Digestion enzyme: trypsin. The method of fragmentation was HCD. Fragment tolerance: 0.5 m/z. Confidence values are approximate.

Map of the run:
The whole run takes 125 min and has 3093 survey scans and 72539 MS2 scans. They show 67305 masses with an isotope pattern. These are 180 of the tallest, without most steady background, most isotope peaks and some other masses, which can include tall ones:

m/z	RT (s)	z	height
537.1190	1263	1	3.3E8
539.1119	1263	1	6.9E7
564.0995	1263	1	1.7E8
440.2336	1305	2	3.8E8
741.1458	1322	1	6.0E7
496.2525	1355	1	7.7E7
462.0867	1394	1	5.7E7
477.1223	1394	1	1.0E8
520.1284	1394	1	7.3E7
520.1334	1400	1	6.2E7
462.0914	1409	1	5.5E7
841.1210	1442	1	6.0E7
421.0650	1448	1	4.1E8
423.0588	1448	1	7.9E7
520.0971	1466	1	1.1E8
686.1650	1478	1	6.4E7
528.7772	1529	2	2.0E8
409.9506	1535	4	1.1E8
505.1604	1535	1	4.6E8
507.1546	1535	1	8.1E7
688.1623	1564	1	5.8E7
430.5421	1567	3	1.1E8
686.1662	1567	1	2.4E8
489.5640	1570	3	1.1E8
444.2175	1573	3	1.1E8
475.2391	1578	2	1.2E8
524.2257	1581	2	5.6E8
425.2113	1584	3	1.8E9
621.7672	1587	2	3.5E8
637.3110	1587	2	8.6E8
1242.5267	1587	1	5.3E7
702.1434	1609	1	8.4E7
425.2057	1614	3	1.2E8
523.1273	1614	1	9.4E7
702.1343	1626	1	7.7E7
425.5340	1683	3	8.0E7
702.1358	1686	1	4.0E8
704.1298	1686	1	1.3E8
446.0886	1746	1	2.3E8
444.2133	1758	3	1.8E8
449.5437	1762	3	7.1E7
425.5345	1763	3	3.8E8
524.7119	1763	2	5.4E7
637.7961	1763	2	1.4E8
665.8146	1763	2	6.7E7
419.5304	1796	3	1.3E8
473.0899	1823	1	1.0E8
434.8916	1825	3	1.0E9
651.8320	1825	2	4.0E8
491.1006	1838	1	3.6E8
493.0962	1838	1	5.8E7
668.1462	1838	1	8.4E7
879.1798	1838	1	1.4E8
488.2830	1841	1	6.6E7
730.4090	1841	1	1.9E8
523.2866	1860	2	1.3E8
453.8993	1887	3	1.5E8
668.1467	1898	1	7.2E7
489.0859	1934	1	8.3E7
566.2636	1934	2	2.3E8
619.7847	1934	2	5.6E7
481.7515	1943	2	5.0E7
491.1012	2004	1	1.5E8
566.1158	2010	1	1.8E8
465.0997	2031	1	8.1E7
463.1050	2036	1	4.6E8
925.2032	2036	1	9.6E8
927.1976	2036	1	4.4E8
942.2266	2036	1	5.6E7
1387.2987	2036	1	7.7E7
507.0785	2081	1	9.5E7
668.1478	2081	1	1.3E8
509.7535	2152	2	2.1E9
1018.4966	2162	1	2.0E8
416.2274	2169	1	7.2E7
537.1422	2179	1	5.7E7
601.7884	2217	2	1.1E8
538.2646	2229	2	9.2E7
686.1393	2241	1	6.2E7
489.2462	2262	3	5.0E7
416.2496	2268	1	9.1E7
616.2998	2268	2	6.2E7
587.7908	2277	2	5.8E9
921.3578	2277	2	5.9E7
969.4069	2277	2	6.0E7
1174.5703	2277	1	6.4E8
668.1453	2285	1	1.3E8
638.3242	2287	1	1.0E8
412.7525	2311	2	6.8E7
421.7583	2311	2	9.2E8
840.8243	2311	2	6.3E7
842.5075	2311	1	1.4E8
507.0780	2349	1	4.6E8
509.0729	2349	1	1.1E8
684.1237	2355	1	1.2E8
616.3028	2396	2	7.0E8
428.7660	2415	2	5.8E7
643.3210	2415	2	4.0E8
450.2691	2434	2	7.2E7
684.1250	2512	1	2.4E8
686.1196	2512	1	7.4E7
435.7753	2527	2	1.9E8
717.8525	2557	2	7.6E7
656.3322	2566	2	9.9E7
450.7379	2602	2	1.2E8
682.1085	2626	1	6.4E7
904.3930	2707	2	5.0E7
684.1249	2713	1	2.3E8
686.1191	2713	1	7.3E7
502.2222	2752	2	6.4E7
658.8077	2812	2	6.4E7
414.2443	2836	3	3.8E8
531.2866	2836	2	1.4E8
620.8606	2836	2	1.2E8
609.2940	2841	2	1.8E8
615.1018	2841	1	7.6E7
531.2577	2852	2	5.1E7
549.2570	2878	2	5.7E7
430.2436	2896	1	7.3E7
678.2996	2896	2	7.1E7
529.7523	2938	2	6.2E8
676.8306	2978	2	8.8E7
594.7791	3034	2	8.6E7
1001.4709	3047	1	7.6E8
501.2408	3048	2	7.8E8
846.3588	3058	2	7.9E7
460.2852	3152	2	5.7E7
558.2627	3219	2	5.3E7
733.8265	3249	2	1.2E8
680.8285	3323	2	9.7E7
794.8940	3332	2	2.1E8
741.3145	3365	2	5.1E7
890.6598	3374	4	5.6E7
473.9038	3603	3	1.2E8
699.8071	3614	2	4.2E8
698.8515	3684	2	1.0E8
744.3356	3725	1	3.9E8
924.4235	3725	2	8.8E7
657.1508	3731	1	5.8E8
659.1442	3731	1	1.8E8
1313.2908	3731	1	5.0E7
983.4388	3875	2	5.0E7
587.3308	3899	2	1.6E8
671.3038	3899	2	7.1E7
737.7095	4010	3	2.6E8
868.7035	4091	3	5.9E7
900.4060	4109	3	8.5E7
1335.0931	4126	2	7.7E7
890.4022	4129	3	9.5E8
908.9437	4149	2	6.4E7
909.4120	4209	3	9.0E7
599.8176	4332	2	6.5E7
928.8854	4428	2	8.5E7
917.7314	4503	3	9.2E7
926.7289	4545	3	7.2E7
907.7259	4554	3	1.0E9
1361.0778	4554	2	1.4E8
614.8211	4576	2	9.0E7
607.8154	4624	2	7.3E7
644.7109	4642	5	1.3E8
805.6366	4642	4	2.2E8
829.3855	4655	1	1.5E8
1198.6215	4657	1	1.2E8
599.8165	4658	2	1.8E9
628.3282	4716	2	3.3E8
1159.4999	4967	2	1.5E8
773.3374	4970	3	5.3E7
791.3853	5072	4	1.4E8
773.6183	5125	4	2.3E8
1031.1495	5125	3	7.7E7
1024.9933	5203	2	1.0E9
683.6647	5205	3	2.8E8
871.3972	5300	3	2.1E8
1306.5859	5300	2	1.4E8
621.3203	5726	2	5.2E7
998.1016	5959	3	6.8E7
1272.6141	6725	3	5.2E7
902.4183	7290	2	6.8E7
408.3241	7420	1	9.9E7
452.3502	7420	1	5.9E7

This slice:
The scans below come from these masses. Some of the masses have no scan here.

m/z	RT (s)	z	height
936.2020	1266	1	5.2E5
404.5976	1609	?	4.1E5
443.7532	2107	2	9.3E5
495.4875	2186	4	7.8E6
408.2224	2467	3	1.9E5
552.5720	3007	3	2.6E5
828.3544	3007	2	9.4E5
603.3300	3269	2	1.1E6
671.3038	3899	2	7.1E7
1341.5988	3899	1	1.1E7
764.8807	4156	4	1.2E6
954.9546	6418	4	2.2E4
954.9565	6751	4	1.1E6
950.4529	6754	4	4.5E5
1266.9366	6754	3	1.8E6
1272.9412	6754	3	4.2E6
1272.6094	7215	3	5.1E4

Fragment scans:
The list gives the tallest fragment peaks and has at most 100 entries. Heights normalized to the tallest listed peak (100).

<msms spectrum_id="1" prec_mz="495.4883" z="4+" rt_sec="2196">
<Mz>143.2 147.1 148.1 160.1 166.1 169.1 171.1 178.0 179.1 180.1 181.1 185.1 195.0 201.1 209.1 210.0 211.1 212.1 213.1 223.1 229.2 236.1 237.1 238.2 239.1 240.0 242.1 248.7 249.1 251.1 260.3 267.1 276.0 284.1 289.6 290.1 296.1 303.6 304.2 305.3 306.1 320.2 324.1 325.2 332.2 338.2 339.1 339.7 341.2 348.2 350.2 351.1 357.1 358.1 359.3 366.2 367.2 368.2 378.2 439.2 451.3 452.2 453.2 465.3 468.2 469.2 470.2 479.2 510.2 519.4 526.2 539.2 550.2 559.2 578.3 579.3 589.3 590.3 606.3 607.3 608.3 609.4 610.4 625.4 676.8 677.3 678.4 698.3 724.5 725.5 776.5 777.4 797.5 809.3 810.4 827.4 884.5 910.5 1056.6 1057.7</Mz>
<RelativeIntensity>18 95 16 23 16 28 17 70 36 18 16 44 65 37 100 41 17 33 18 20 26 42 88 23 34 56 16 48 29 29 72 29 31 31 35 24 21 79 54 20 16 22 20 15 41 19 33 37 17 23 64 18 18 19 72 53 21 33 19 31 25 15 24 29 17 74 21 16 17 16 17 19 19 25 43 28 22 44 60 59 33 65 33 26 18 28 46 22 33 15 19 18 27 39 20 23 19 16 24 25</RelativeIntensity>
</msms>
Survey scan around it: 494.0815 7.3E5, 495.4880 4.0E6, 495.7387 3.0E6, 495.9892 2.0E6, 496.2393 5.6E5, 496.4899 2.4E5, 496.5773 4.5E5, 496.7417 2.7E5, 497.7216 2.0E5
Peptide candidates: {"QQTEHAVEGDC[+57.0215]DIHVLK": "very strong, 99%"}
Annotated peaks: 147.1 (y1), 229.2 (a2), 260.3 (y2), 341.2 (b3-NH3 or y3-H2O), 348.2 (b6++), 358.1 (b3), 359.3 (y3), 609.4 (y5), 610.4 (y5 isotope), 678.4 (y12++), 724.5 (y6), 725.5 (y6 isotope), 884.5 (y7), 1056.6 (y9)

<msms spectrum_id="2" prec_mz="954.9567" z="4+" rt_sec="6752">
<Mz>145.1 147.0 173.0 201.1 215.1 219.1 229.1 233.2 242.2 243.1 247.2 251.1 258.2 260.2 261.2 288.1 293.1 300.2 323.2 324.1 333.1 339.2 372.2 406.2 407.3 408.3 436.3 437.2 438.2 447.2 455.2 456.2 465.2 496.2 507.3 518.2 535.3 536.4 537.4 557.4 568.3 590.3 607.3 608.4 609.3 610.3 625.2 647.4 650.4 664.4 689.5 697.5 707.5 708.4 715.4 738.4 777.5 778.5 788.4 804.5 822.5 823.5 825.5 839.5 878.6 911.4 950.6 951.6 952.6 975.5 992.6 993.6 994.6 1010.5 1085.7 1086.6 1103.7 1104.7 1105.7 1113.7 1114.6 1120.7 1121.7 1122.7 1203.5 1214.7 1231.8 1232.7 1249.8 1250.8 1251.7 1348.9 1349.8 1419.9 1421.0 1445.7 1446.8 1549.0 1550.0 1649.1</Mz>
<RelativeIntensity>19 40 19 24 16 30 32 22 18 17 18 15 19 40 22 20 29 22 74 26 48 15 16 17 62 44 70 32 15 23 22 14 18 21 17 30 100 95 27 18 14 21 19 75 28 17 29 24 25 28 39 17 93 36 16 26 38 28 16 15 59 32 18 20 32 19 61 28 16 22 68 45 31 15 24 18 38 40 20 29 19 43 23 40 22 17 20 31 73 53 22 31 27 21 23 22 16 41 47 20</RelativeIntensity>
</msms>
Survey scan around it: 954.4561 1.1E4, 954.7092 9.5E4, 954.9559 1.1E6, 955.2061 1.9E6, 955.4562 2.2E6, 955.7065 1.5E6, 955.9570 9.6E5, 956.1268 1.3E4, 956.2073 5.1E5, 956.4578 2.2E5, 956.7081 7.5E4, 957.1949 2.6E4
Peptide candidates: {"ATPPQIVN[+0.9840]GDQYC[+57.0215]GDYELFVEAVEQNTLQEFLK": "moderate, 75%", "ATPPQIVNGDQYC[+57.0215]GDYELFVEAVEQNTLQEFLK picked at isotope +1": "very weak, 15%"}
Annotated peaks (best match): 145.1 (a2), 147.0 (y1), 173.0 (b2), 242.2 (a3 or y2-H2O), 260.2 (y2), 407.3 (y3), 536.4 (y4), 537.4 (y4 isotope), 590.3 (b6-H2O), 608.4 (b6), 609.3 (b6 isotope), 647.4 (y5-NH3), 664.4 (y5), 707.5 (b7), 708.4 (b7 isotope), 777.5 (y6), 804.5 (b8-H2O), 822.5 (b8), 823.5 (b8 isotope), 878.6 (y7), 950.6 (precursor-H2O++++), 975.5 (y8-NH3), 992.6 (y8), 993.6 (y8 isotope), 1085.7 (b19++), 1120.7 (y9), 1121.7 (y9 isotope), 1122.7 (b11), 1249.8 (y10), 1250.8 (y10 isotope), 1419.9 (y12), 1421.0 (y12 isotope), 1445.7 (b13), 1446.8 (b13 isotope), 1549.0 (y13), 1550.0 (y13 isotope)

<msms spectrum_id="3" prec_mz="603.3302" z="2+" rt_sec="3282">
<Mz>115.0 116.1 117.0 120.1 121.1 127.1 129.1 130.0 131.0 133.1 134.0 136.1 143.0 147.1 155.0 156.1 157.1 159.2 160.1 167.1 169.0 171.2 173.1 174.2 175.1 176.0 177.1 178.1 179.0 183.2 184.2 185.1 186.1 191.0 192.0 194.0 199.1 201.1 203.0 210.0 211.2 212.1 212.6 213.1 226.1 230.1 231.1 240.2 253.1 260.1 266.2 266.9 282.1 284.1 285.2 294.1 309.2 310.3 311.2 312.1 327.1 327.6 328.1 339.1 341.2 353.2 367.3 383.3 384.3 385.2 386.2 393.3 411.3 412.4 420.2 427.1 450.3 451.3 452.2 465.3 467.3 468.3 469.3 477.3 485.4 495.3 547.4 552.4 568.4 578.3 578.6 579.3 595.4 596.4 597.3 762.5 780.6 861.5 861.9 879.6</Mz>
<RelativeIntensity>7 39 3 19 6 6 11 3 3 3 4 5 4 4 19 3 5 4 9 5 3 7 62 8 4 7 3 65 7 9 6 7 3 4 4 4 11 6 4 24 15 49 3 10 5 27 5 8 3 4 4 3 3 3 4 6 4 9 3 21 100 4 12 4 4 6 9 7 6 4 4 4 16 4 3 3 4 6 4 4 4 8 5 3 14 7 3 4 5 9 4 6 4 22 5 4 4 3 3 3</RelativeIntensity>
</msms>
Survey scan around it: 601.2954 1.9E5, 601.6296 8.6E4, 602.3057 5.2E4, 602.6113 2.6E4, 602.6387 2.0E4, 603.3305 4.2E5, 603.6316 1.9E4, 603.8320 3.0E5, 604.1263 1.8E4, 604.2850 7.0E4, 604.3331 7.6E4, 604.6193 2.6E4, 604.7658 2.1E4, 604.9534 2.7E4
Peptide candidates: {"TPIVGQPSVPGGP": "very strong, 99%"}
Annotated peaks: 116.1 (y1), 155.0 (y2-H2O), 171.2 (a2), 173.1 (y2), 199.1 (b2), 212.1 (y3-H2O), 230.1 (y3), 294.1 (b3-H2O), 309.2 (y4-H2O), 312.1 (b3), 327.1 (y4), 383.3 (a4), 393.3 (b4-H2O), 411.3 (b4), 412.4 (b4 isotope), 450.3 (b5-H2O), 468.3 (b5), 578.3 (b6-H2O), 596.4 (b6), 597.3 (b6 isotope), 762.5 (b8-H2O), 861.5 (b9-H2O)

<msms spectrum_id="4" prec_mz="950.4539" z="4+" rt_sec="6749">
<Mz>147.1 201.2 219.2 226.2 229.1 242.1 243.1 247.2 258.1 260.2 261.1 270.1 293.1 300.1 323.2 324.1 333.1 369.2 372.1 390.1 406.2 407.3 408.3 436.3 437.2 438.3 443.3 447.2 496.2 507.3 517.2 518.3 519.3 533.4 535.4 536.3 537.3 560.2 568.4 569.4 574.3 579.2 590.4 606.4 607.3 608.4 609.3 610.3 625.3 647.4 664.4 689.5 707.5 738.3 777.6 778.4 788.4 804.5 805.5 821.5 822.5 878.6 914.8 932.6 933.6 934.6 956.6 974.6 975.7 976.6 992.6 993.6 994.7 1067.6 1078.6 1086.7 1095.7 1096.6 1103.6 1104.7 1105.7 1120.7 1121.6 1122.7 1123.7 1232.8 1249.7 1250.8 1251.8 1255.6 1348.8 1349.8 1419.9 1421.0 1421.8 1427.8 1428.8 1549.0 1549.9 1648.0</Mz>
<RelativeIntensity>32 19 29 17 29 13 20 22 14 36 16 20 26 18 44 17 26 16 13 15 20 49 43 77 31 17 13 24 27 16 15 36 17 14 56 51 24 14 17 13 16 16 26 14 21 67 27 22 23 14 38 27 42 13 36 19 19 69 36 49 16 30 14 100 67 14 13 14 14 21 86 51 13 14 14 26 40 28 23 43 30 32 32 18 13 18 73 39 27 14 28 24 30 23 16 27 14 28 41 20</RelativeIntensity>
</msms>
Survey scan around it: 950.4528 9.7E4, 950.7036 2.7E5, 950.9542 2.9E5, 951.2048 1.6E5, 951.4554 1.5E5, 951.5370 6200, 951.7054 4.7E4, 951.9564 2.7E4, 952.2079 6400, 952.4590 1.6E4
Peptide candidates: {"ATPPQIVN[-17.0265]GDQYC[+57.0215]GDYELFVEAVEQNTLQEFLK": "very weak, 35%", "ATPPQIVNGDQ[-17.0265]YC[+57.0215]GDYELFVEAVEQNTLQEFLK": "very weak, 35%", "another sequence or form": "very weak, 30%"}
The fragments leave the site open.
Annotated peaks (best match): 147.1 (y1), 260.2 (y2), 270.1 (b3), 407.3 (y3), 536.3 (y4), 537.3 (y4 isotope), 590.4 (b6-H2O), 608.4 (b6), 609.3 (b6 isotope), 647.4 (y5-NH3), 664.4 (y5), 689.5 (b7-H2O), 707.5 (b7), 777.6 (y6), 778.4 (y6 isotope), 804.5 (b8), 805.5 (b8 isotope), 878.6 (y7), 974.6 (y8-H2O), 976.6 (b10), 992.6 (y8), 993.6 (y8 isotope), 1067.6 (b19-H2O++), 1086.7 (b11-H2O), 1103.6 (y9-NH3), 1104.7 (b11), 1105.7 (b11 isotope), 1120.7 (y9), 1249.7 (y10), 1250.8 (y10 isotope), 1348.8 (y11), 1349.8 (y11 isotope), 1419.9 (y12), 1421.0 (y12 isotope), 1427.8 (b13), 1428.8 (b13 isotope), 1648.0 (y14)

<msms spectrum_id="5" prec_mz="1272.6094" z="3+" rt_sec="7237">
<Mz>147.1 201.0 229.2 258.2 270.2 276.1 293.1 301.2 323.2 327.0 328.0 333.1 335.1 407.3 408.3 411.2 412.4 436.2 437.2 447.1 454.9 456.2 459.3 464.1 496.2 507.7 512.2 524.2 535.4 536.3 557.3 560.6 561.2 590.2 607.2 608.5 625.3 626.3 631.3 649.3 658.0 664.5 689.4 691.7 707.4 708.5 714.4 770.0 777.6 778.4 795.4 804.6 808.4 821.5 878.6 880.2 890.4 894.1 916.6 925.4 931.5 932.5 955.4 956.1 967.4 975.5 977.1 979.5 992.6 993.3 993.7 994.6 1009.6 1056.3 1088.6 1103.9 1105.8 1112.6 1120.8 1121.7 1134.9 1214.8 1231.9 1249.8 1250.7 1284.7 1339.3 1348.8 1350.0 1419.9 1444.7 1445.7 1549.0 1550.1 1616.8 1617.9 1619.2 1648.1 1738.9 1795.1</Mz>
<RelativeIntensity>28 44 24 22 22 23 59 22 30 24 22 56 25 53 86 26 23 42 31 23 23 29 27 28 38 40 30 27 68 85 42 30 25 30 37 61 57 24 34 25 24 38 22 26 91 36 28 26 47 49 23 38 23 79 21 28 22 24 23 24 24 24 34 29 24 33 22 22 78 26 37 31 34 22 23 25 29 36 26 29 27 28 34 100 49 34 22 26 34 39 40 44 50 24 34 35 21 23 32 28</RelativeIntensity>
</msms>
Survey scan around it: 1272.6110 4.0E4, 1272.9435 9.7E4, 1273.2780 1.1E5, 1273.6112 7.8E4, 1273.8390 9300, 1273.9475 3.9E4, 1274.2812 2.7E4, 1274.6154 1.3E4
Peptide candidates: {"ATPPQIVNGDQYC[+57.0215]GDYELFVEAVEQNTLQEFLK": "very strong, 99%"}
Annotated peaks: 147.1 (y1), 270.2 (b3), 407.3 (y3), 536.3 (y4), 561.2 (y9++ or b11++), 608.5 (b6), 664.5 (y5), 689.4 (b7-H2O), 707.4 (b7), 708.5 (b7 isotope), 777.6 (y6), 821.5 (b8), 878.6 (y7 or b9), 890.4 (b16++), 992.6 (y8), 1120.8 (y9), 1121.7 (b11), 1134.9 (b20++), 1249.8 (y10), 1250.7 (y10 isotope), 1284.7 (b12), 1348.8 (y11 or b24++), 1419.9 (y12), 1444.7 (b13), 1445.7 (b13 isotope), 1549.0 (y13), 1550.1 (y13 isotope), 1616.8 (b15), 1617.9 (b15 isotope), 1648.1 (y14), 1795.1 (y15)

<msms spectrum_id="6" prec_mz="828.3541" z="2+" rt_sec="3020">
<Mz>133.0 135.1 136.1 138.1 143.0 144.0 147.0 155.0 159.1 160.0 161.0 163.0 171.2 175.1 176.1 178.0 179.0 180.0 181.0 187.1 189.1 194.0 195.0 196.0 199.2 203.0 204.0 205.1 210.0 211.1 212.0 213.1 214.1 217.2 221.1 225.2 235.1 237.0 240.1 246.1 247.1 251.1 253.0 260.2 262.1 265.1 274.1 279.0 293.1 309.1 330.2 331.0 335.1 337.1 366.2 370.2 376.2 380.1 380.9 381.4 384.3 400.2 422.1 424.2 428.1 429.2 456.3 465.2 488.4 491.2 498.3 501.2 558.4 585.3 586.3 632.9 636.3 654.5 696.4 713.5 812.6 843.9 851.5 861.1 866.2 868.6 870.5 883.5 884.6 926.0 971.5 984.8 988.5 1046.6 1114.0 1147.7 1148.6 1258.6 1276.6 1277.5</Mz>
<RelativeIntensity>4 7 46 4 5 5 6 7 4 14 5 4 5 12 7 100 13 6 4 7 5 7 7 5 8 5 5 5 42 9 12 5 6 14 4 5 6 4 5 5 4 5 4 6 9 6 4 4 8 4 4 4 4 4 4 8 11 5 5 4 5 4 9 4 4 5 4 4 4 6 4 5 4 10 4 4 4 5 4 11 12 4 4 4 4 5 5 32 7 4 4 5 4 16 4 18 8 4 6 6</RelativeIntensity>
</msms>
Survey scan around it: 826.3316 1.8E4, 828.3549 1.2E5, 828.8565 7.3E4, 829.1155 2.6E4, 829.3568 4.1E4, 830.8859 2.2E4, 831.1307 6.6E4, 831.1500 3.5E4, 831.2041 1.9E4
Peptide candidates: {"TDYETYAVQYSC[+57.0215]R": "very strong, 99%"}
Annotated peaks: 136.1 (immonium Y), 175.1 (y1), 189.1 (a2), 199.2 (b2-H2O), 217.2 (b2), 380.1 (b3), 422.1 (y3), 491.2 (b4-H2O), 585.3 (y4), 586.3 (y4 isotope), 696.4 (y5-NH3), 713.5 (y5), 812.6 (y6), 883.5 (y7), 884.6 (y7 isotope), 1046.6 (y8), 1147.7 (y9), 1148.6 (y9 isotope), 1258.6 (y10-H2O), 1276.6 (y10)

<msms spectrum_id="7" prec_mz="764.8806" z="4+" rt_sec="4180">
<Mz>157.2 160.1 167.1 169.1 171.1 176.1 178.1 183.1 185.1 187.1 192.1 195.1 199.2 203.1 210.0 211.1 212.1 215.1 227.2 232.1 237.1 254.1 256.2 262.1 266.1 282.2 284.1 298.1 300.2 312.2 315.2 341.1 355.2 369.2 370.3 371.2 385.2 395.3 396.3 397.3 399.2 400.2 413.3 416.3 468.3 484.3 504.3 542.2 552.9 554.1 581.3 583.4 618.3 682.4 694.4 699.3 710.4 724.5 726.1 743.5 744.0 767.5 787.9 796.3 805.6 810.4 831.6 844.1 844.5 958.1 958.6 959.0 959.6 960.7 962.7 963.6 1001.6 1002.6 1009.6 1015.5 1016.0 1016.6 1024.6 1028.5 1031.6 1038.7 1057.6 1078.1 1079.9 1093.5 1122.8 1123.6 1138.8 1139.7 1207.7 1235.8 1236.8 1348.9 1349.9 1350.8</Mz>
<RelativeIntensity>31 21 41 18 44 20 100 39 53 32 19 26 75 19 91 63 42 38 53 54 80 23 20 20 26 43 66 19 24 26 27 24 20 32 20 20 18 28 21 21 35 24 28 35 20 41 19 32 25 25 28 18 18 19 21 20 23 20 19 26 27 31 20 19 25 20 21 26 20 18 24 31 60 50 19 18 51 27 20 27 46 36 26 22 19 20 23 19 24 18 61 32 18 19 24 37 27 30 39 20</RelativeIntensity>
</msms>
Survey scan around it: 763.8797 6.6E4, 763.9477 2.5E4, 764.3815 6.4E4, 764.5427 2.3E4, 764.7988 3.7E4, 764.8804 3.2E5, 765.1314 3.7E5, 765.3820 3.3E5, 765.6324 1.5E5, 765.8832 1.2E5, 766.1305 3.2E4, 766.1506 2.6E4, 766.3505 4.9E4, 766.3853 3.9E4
Peptide candidates: {"LPTTLELGHC[+57.0215]IIHAENDDKPEGLSPSVN": "very strong, 99%"}
Annotated peaks: 183.1 (a2), 232.1 (y2), 284.1 (a3), 312.2 (b3), 395.3 (b4-H2O), 413.3 (b4), 416.3 (y4), 699.3 (y19+++), 743.5 (b13++), 958.1 (b17++), 962.7 (b9), 1009.6 (y10-H2O), 1015.5 (b18++), 1079.9 (b19++), 1122.8 (b10), 1123.6 (b10 isotope), 1235.8 (b11), 1236.8 (b11 isotope), 1348.9 (b12)

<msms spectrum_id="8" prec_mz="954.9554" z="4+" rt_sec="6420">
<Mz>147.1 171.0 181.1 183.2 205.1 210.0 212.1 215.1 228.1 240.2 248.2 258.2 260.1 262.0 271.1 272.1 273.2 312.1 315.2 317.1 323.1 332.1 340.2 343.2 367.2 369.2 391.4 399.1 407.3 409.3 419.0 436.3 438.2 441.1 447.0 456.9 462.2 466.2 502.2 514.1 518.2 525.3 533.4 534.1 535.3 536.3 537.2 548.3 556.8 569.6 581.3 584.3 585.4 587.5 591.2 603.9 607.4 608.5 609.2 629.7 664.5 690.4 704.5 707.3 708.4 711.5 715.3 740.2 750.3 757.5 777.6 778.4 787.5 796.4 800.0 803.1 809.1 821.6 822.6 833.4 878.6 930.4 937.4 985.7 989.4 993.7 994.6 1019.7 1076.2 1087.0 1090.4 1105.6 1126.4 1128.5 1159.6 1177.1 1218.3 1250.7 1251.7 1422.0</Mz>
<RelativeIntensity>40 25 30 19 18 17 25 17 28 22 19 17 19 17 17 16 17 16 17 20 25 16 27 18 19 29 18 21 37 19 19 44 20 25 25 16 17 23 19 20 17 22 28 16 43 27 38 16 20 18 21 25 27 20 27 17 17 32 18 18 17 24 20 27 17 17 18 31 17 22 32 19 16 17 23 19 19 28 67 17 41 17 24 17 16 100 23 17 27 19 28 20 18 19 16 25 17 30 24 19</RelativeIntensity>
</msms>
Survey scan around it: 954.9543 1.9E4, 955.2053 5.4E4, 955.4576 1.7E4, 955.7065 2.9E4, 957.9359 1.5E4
Against scan 5, the neutral mass is about 0.99 Da heavier. Shared peaks include scan 5's b6, b8, y1, y3, y5 and y6.
Peptide candidates: {"ATPPQIVNGDQYC[+57.0215]GDYELFVEAVEQN[+0.9840]TLQEFLK": "moderate, 75%", "ATPPQIVNGDQYC[+57.0215]GDYELFVEAVEQ[+0.9840]NTLQEFLK": "very weak, 5%", "another sequence or form": "very weak, 20%"}
The fragments leave the site open.
Annotated peaks (best match): 147.1 (y1), 260.1 (y2), 367.2 (b4), 407.3 (y3), 608.5 (b6), 664.5 (y5), 777.6 (y6), 778.4 (y6 isotope), 821.6 (b8), 878.6 (y7 or b9), 993.7 (y8), 994.6 (y8 isotope), 1019.7 (y17++), 1250.7 (y10), 1251.7 (y10 isotope)

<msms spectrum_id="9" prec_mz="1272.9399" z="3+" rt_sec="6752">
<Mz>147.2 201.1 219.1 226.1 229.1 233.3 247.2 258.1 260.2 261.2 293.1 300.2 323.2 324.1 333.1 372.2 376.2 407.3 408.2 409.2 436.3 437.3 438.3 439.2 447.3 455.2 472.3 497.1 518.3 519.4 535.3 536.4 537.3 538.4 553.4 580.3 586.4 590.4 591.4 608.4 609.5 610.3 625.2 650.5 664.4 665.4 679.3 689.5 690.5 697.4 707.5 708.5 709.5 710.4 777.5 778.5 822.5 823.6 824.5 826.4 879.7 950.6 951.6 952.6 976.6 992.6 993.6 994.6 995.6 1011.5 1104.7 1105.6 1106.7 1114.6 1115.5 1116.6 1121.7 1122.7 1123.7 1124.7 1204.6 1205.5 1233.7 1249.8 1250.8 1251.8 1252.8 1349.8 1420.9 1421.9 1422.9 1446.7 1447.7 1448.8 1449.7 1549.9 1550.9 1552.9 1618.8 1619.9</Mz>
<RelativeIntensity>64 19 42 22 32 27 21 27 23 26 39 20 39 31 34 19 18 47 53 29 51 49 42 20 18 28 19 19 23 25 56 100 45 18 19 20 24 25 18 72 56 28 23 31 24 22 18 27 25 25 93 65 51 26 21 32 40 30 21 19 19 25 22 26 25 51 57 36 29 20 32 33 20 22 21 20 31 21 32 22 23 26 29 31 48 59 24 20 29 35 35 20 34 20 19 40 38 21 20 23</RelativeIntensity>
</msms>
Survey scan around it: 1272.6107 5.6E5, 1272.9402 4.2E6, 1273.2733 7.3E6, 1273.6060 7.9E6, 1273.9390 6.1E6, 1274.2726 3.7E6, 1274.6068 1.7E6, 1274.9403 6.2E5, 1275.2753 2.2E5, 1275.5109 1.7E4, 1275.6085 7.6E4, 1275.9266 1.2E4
Against scan 5, this peptide measures about 0.99 Da heavier. Recurring here: that scan's b6, b7, y1, y3 and y4.
Peptide candidates: {"ATPPQIVNGDQYC[+57.0215]GDYELFVEAVEQNTLQ[+0.9840]EFLK": "moderate, 70%", "ATPPQIVNGDQYC[+57.0215]GDYELFVEAVEQ[+0.9840]NTLQEFLK": "very weak, 10%", "ATPPQIVNGDQYC[+57.0215]GDYELFVEAVEQN[+0.9840]TLQEFLK": "very weak, 10%"}
The fragments leave the site open.
Annotated peaks (best match): 147.2 (y1), 260.2 (y2), 407.3 (y3), 519.4 (y4-NH3), 536.4 (y4), 537.3 (y4 isotope), 590.4 (b6-H2O), 608.4 (b6), 665.4 (y5), 689.5 (b7-H2O), 707.5 (b7), 778.5 (y6), 879.7 (y7), 976.6 (y8-NH3 or b10-NH3), 993.6 (y8 or b10), 1011.5 (b18++), 1121.7 (y9 or b11), 1233.7 (y10-NH3), 1250.8 (y10), 1349.8 (y11), 1420.9 (y12), 1549.9 (y13), 1550.9 (y13 isotope)

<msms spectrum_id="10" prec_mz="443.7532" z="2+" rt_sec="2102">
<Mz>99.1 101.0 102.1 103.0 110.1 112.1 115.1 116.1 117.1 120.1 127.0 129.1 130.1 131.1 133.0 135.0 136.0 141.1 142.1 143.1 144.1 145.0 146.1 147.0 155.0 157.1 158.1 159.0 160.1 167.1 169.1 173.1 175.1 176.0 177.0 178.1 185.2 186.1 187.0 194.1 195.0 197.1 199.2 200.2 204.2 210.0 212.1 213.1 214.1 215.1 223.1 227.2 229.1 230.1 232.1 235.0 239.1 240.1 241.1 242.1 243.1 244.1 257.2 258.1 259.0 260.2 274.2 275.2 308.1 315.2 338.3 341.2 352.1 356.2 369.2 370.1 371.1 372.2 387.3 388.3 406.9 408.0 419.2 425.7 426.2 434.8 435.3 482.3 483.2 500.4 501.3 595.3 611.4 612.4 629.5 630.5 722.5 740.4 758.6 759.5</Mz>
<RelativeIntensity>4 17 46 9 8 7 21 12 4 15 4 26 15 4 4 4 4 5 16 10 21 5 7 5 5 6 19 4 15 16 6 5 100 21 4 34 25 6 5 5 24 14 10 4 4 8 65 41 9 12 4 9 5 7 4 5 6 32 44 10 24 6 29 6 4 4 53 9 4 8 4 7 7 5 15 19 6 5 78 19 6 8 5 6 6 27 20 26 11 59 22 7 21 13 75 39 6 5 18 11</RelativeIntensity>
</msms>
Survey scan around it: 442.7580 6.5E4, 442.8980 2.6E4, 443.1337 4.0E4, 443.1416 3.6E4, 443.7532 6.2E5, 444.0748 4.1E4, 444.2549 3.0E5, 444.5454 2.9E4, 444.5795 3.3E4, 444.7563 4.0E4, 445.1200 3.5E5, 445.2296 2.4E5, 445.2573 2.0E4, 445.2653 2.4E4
Peptide candidates: {"KEEQPKK": "very strong, 99%"}
Annotated peaks: 129.1 (y1-H2O), 240.1 (b2-H2O), 241.1 (b2-NH3), 257.2 (y2-H2O), 315.2 (y5++), 369.2 (b3-H2O), 370.1 (b3-NH3), 371.1 (b3-NH3 isotope), 387.3 (b3), 388.3 (b3 isotope), 434.8 (precursor-H2O++), 500.4 (y4), 501.3 (y4 isotope), 595.3 (b5-NH3), 611.4 (y5-H2O), 629.5 (y5), 630.5 (y5 isotope), 722.5 (b6-H2O), 758.6 (y6), 759.5 (y6 isotope)

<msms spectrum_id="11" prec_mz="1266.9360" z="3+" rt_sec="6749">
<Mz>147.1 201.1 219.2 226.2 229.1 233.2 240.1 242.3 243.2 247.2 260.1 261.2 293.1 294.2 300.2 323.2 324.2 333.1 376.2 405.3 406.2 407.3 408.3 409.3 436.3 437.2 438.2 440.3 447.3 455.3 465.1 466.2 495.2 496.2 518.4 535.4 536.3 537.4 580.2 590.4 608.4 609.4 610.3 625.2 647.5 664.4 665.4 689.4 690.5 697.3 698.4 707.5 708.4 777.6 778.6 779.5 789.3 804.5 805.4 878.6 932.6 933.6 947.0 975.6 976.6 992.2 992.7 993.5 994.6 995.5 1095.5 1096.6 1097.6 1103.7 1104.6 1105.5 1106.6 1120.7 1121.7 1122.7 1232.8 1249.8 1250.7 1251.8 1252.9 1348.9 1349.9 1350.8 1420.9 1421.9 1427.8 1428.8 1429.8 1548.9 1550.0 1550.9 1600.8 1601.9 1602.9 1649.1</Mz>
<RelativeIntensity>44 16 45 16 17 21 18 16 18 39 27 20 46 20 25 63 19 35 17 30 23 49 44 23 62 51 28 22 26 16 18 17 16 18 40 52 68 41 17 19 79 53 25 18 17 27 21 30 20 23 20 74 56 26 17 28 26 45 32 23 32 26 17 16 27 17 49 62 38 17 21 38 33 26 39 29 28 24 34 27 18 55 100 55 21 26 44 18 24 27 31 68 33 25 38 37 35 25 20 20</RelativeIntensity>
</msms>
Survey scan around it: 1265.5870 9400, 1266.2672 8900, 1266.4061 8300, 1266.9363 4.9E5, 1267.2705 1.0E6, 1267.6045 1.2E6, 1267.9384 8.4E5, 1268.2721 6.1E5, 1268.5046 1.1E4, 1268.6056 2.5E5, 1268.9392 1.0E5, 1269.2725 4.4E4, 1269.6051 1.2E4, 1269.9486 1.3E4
Peptide candidates: unidentified

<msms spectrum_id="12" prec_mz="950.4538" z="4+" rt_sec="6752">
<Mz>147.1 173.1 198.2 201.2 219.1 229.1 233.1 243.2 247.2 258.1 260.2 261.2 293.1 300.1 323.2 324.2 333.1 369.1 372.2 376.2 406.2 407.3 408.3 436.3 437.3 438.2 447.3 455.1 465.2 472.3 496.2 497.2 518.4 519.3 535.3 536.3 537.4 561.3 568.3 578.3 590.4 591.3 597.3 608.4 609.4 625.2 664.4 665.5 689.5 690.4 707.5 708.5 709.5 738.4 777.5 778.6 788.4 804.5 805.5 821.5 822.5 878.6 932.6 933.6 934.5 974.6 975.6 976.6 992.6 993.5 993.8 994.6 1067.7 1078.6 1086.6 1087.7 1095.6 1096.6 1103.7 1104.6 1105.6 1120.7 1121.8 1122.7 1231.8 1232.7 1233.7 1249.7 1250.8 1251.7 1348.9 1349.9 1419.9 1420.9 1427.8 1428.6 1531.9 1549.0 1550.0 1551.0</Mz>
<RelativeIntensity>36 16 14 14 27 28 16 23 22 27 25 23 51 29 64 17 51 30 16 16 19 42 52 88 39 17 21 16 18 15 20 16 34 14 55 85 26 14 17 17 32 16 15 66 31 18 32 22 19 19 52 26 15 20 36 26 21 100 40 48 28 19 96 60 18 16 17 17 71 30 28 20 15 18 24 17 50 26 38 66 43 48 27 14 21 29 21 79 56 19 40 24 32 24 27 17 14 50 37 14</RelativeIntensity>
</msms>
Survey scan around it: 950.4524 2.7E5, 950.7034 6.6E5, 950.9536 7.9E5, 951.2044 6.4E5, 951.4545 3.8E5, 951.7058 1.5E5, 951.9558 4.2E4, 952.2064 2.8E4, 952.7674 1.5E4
Peptide candidates: {"ATPPQIVN[-17.0265]GDQYC[+57.0215]GDYELFVEAVEQNTLQEFLK": "very weak, 35%", "ATPPQIVNGDQ[-17.0265]YC[+57.0215]GDYELFVEAVEQNTLQEFLK": "very weak, 30%", "another sequence or form": "very weak, 35%"}
The fragments leave the site open.
Annotated peaks (best match): 147.1 (y1), 173.1 (b2), 243.2 (y2-NH3), 260.2 (y2), 407.3 (y3), 536.3 (y4), 537.4 (y4 isotope), 590.4 (b6-H2O), 591.3 (b6-H2O isotope), 608.4 (b6), 609.4 (b6 isotope), 664.4 (y5), 689.5 (b7-H2O), 707.5 (b7), 708.5 (b7 isotope), 777.5 (y6), 804.5 (b8), 805.5 (b8 isotope), 878.6 (y7), 974.6 (y8-H2O), 975.6 (y8-NH3), 976.6 (b10), 992.6 (y8), 993.5 (y8 isotope), 1067.7 (b19-H2O++), 1086.6 (b11-H2O), 1087.7 (b11-H2O isotope), 1104.6 (b11), 1105.6 (b11 isotope), 1120.7 (y9), 1121.8 (y9 isotope), 1232.7 (y10-NH3), 1233.7 (y10-NH3 isotope), 1249.7 (y10), 1250.8 (y10 isotope), 1348.9 (y11), 1349.9 (y11 isotope), 1419.9 (y12), 1420.9 (y12 isotope), 1427.8 (b13), 1428.6 (b13 isotope), 1531.9 (y13-NH3), 1549.0 (y13), 1550.0 (y13 isotope)

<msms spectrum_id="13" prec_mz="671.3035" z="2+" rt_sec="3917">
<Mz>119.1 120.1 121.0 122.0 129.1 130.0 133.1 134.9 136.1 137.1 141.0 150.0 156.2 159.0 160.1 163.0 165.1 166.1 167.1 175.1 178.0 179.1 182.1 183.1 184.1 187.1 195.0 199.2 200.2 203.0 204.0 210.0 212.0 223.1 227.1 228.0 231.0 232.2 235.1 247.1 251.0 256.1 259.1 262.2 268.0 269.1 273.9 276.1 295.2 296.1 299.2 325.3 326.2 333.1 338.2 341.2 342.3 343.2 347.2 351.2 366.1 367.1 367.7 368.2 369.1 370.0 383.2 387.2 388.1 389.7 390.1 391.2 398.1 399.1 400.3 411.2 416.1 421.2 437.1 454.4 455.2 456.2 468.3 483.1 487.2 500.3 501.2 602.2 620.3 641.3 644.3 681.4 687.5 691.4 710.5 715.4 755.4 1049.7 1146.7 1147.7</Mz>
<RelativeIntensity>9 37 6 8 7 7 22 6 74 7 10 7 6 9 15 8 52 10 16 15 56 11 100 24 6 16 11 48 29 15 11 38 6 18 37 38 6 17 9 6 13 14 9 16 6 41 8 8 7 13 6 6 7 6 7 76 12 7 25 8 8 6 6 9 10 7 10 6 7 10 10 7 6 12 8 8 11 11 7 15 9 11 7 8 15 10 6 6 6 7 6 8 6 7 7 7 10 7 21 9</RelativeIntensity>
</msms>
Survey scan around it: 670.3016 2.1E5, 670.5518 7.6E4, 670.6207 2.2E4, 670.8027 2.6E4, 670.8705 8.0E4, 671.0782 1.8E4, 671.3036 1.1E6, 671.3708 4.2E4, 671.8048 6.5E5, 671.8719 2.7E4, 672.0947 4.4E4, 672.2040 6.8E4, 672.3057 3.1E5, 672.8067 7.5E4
Peptide candidates: {"LLNLDGTC[+57.0215]ADSY": "very strong, 99%"}
Annotated peaks: 136.1 (immonium Y), 182.1 (y1), 199.2 (a2), 227.1 (b2), 251.0 (y2-H2O), 269.1 (y2), 341.2 (b3), 366.1 (y3-H2O), 454.4 (b4), 710.5 (b7-NH3), 755.4 (y7-H2O)

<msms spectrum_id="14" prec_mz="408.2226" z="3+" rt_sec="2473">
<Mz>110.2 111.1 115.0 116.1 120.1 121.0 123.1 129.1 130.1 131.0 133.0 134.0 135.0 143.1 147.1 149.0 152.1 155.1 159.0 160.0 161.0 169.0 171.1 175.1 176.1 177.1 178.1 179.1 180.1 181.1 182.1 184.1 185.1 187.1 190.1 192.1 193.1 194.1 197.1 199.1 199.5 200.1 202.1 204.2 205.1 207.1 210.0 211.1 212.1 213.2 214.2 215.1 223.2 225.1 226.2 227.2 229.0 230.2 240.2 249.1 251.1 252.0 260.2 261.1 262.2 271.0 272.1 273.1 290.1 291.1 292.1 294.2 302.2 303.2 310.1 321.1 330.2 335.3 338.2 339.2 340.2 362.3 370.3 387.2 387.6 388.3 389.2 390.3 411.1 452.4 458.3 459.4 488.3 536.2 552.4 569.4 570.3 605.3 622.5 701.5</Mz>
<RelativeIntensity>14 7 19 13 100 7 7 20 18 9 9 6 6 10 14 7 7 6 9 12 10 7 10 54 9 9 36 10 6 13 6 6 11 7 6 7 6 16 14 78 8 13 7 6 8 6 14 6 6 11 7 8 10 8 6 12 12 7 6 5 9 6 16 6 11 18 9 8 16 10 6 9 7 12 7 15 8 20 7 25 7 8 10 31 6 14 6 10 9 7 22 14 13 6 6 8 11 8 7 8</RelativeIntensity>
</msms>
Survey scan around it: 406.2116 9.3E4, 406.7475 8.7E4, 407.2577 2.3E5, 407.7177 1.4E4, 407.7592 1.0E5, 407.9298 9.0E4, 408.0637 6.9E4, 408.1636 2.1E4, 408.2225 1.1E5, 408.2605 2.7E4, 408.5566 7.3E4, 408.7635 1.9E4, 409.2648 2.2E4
Peptide candidates: {"NSHLLGLTPDR": "very strong, 99%"}
Annotated peaks: 110.2 (immonium H), 175.1 (y1), 184.1 (b2-H2O), 202.1 (b2), 290.1 (y2), 339.2 (b3), 387.2 (y3), 488.3 (y4)

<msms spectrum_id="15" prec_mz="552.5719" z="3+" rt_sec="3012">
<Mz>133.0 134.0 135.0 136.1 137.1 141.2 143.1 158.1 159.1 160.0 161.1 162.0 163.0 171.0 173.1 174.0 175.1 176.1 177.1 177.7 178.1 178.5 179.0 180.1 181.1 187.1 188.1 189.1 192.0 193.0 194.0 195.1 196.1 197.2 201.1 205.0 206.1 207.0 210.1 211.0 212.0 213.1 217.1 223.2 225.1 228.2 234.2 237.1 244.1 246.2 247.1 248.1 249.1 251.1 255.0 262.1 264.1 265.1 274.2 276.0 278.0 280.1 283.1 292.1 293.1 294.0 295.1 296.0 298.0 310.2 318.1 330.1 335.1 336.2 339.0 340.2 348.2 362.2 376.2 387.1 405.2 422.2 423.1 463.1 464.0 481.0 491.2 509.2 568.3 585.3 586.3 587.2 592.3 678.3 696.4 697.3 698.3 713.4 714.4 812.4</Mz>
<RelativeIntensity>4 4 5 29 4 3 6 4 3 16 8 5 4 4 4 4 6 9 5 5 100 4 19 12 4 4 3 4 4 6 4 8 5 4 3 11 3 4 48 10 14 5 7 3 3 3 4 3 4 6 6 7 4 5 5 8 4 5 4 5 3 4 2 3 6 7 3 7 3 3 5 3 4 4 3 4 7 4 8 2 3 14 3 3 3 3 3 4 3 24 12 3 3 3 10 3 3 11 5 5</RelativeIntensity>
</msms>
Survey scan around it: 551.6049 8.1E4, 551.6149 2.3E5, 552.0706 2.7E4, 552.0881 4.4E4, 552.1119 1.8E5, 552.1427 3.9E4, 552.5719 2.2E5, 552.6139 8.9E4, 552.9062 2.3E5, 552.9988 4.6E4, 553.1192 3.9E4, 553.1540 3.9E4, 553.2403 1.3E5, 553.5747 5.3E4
Same neutral mass as scan 6, in a different charge state and at about the same time. Recurring here: scan 6's b2, y1, y3, y4, y5 and y6.
Peptide candidates: {"TDYETYAVQYSC[+57.0215]R": "very strong, 99%"}
Annotated peaks: 136.1 (immonium Y), 175.1 (y1), 212.0 (y3++), 217.1 (b2), 335.1 (y2), 422.2 (y3), 423.1 (y3 isotope), 509.2 (b4), 585.3 (y4), 586.3 (y4 isotope), 696.4 (y5-NH3), 697.3 (y5-NH3 isotope), 713.4 (y5), 714.4 (y5 isotope), 812.4 (y6)

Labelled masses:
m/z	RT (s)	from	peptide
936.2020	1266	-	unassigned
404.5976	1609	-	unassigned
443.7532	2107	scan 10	KEEQPKK
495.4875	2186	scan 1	QQTEHAVEGDC[+57.0215]DIHVLK
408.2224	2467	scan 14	NSHLLGLTPDR
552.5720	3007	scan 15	TDYETYAVQYSC[+57.0215]R
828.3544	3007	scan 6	TDYETYAVQYSC[+57.0215]R
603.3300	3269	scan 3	TPIVGQPSVPGGP
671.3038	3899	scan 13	LLNLDGTC[+57.0215]ADSY
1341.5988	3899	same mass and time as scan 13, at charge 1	LLNLDGTC[+57.0215]ADSY
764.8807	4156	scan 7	LPTTLELGHC[+57.0215]IIHAENDDKPEGLSPSVN
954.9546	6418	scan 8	ATPPQIVNGDQYC[+57.0215]GDYELFVEAVEQN[+0.9840]TLQEFLK (uncertain)
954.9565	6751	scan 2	ATPPQIVN[+0.9840]GDQYC[+57.0215]GDYELFVEAVEQNTLQEFLK (modification uncertain)
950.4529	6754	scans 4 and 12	ATPPQIVN[-17.0265]GDQYC[+57.0215]GDYELFVEAVEQNTLQEFLK (only a guess)
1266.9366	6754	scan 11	unassigned
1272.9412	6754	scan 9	ATPPQIVNGDQYC[+57.0215]GDYELFVEAVEQNTLQ[+0.9840]EFLK (site uncertain)
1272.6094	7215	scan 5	ATPPQIVNGDQYC[+57.0215]GDYELFVEAVEQNTLQEFLK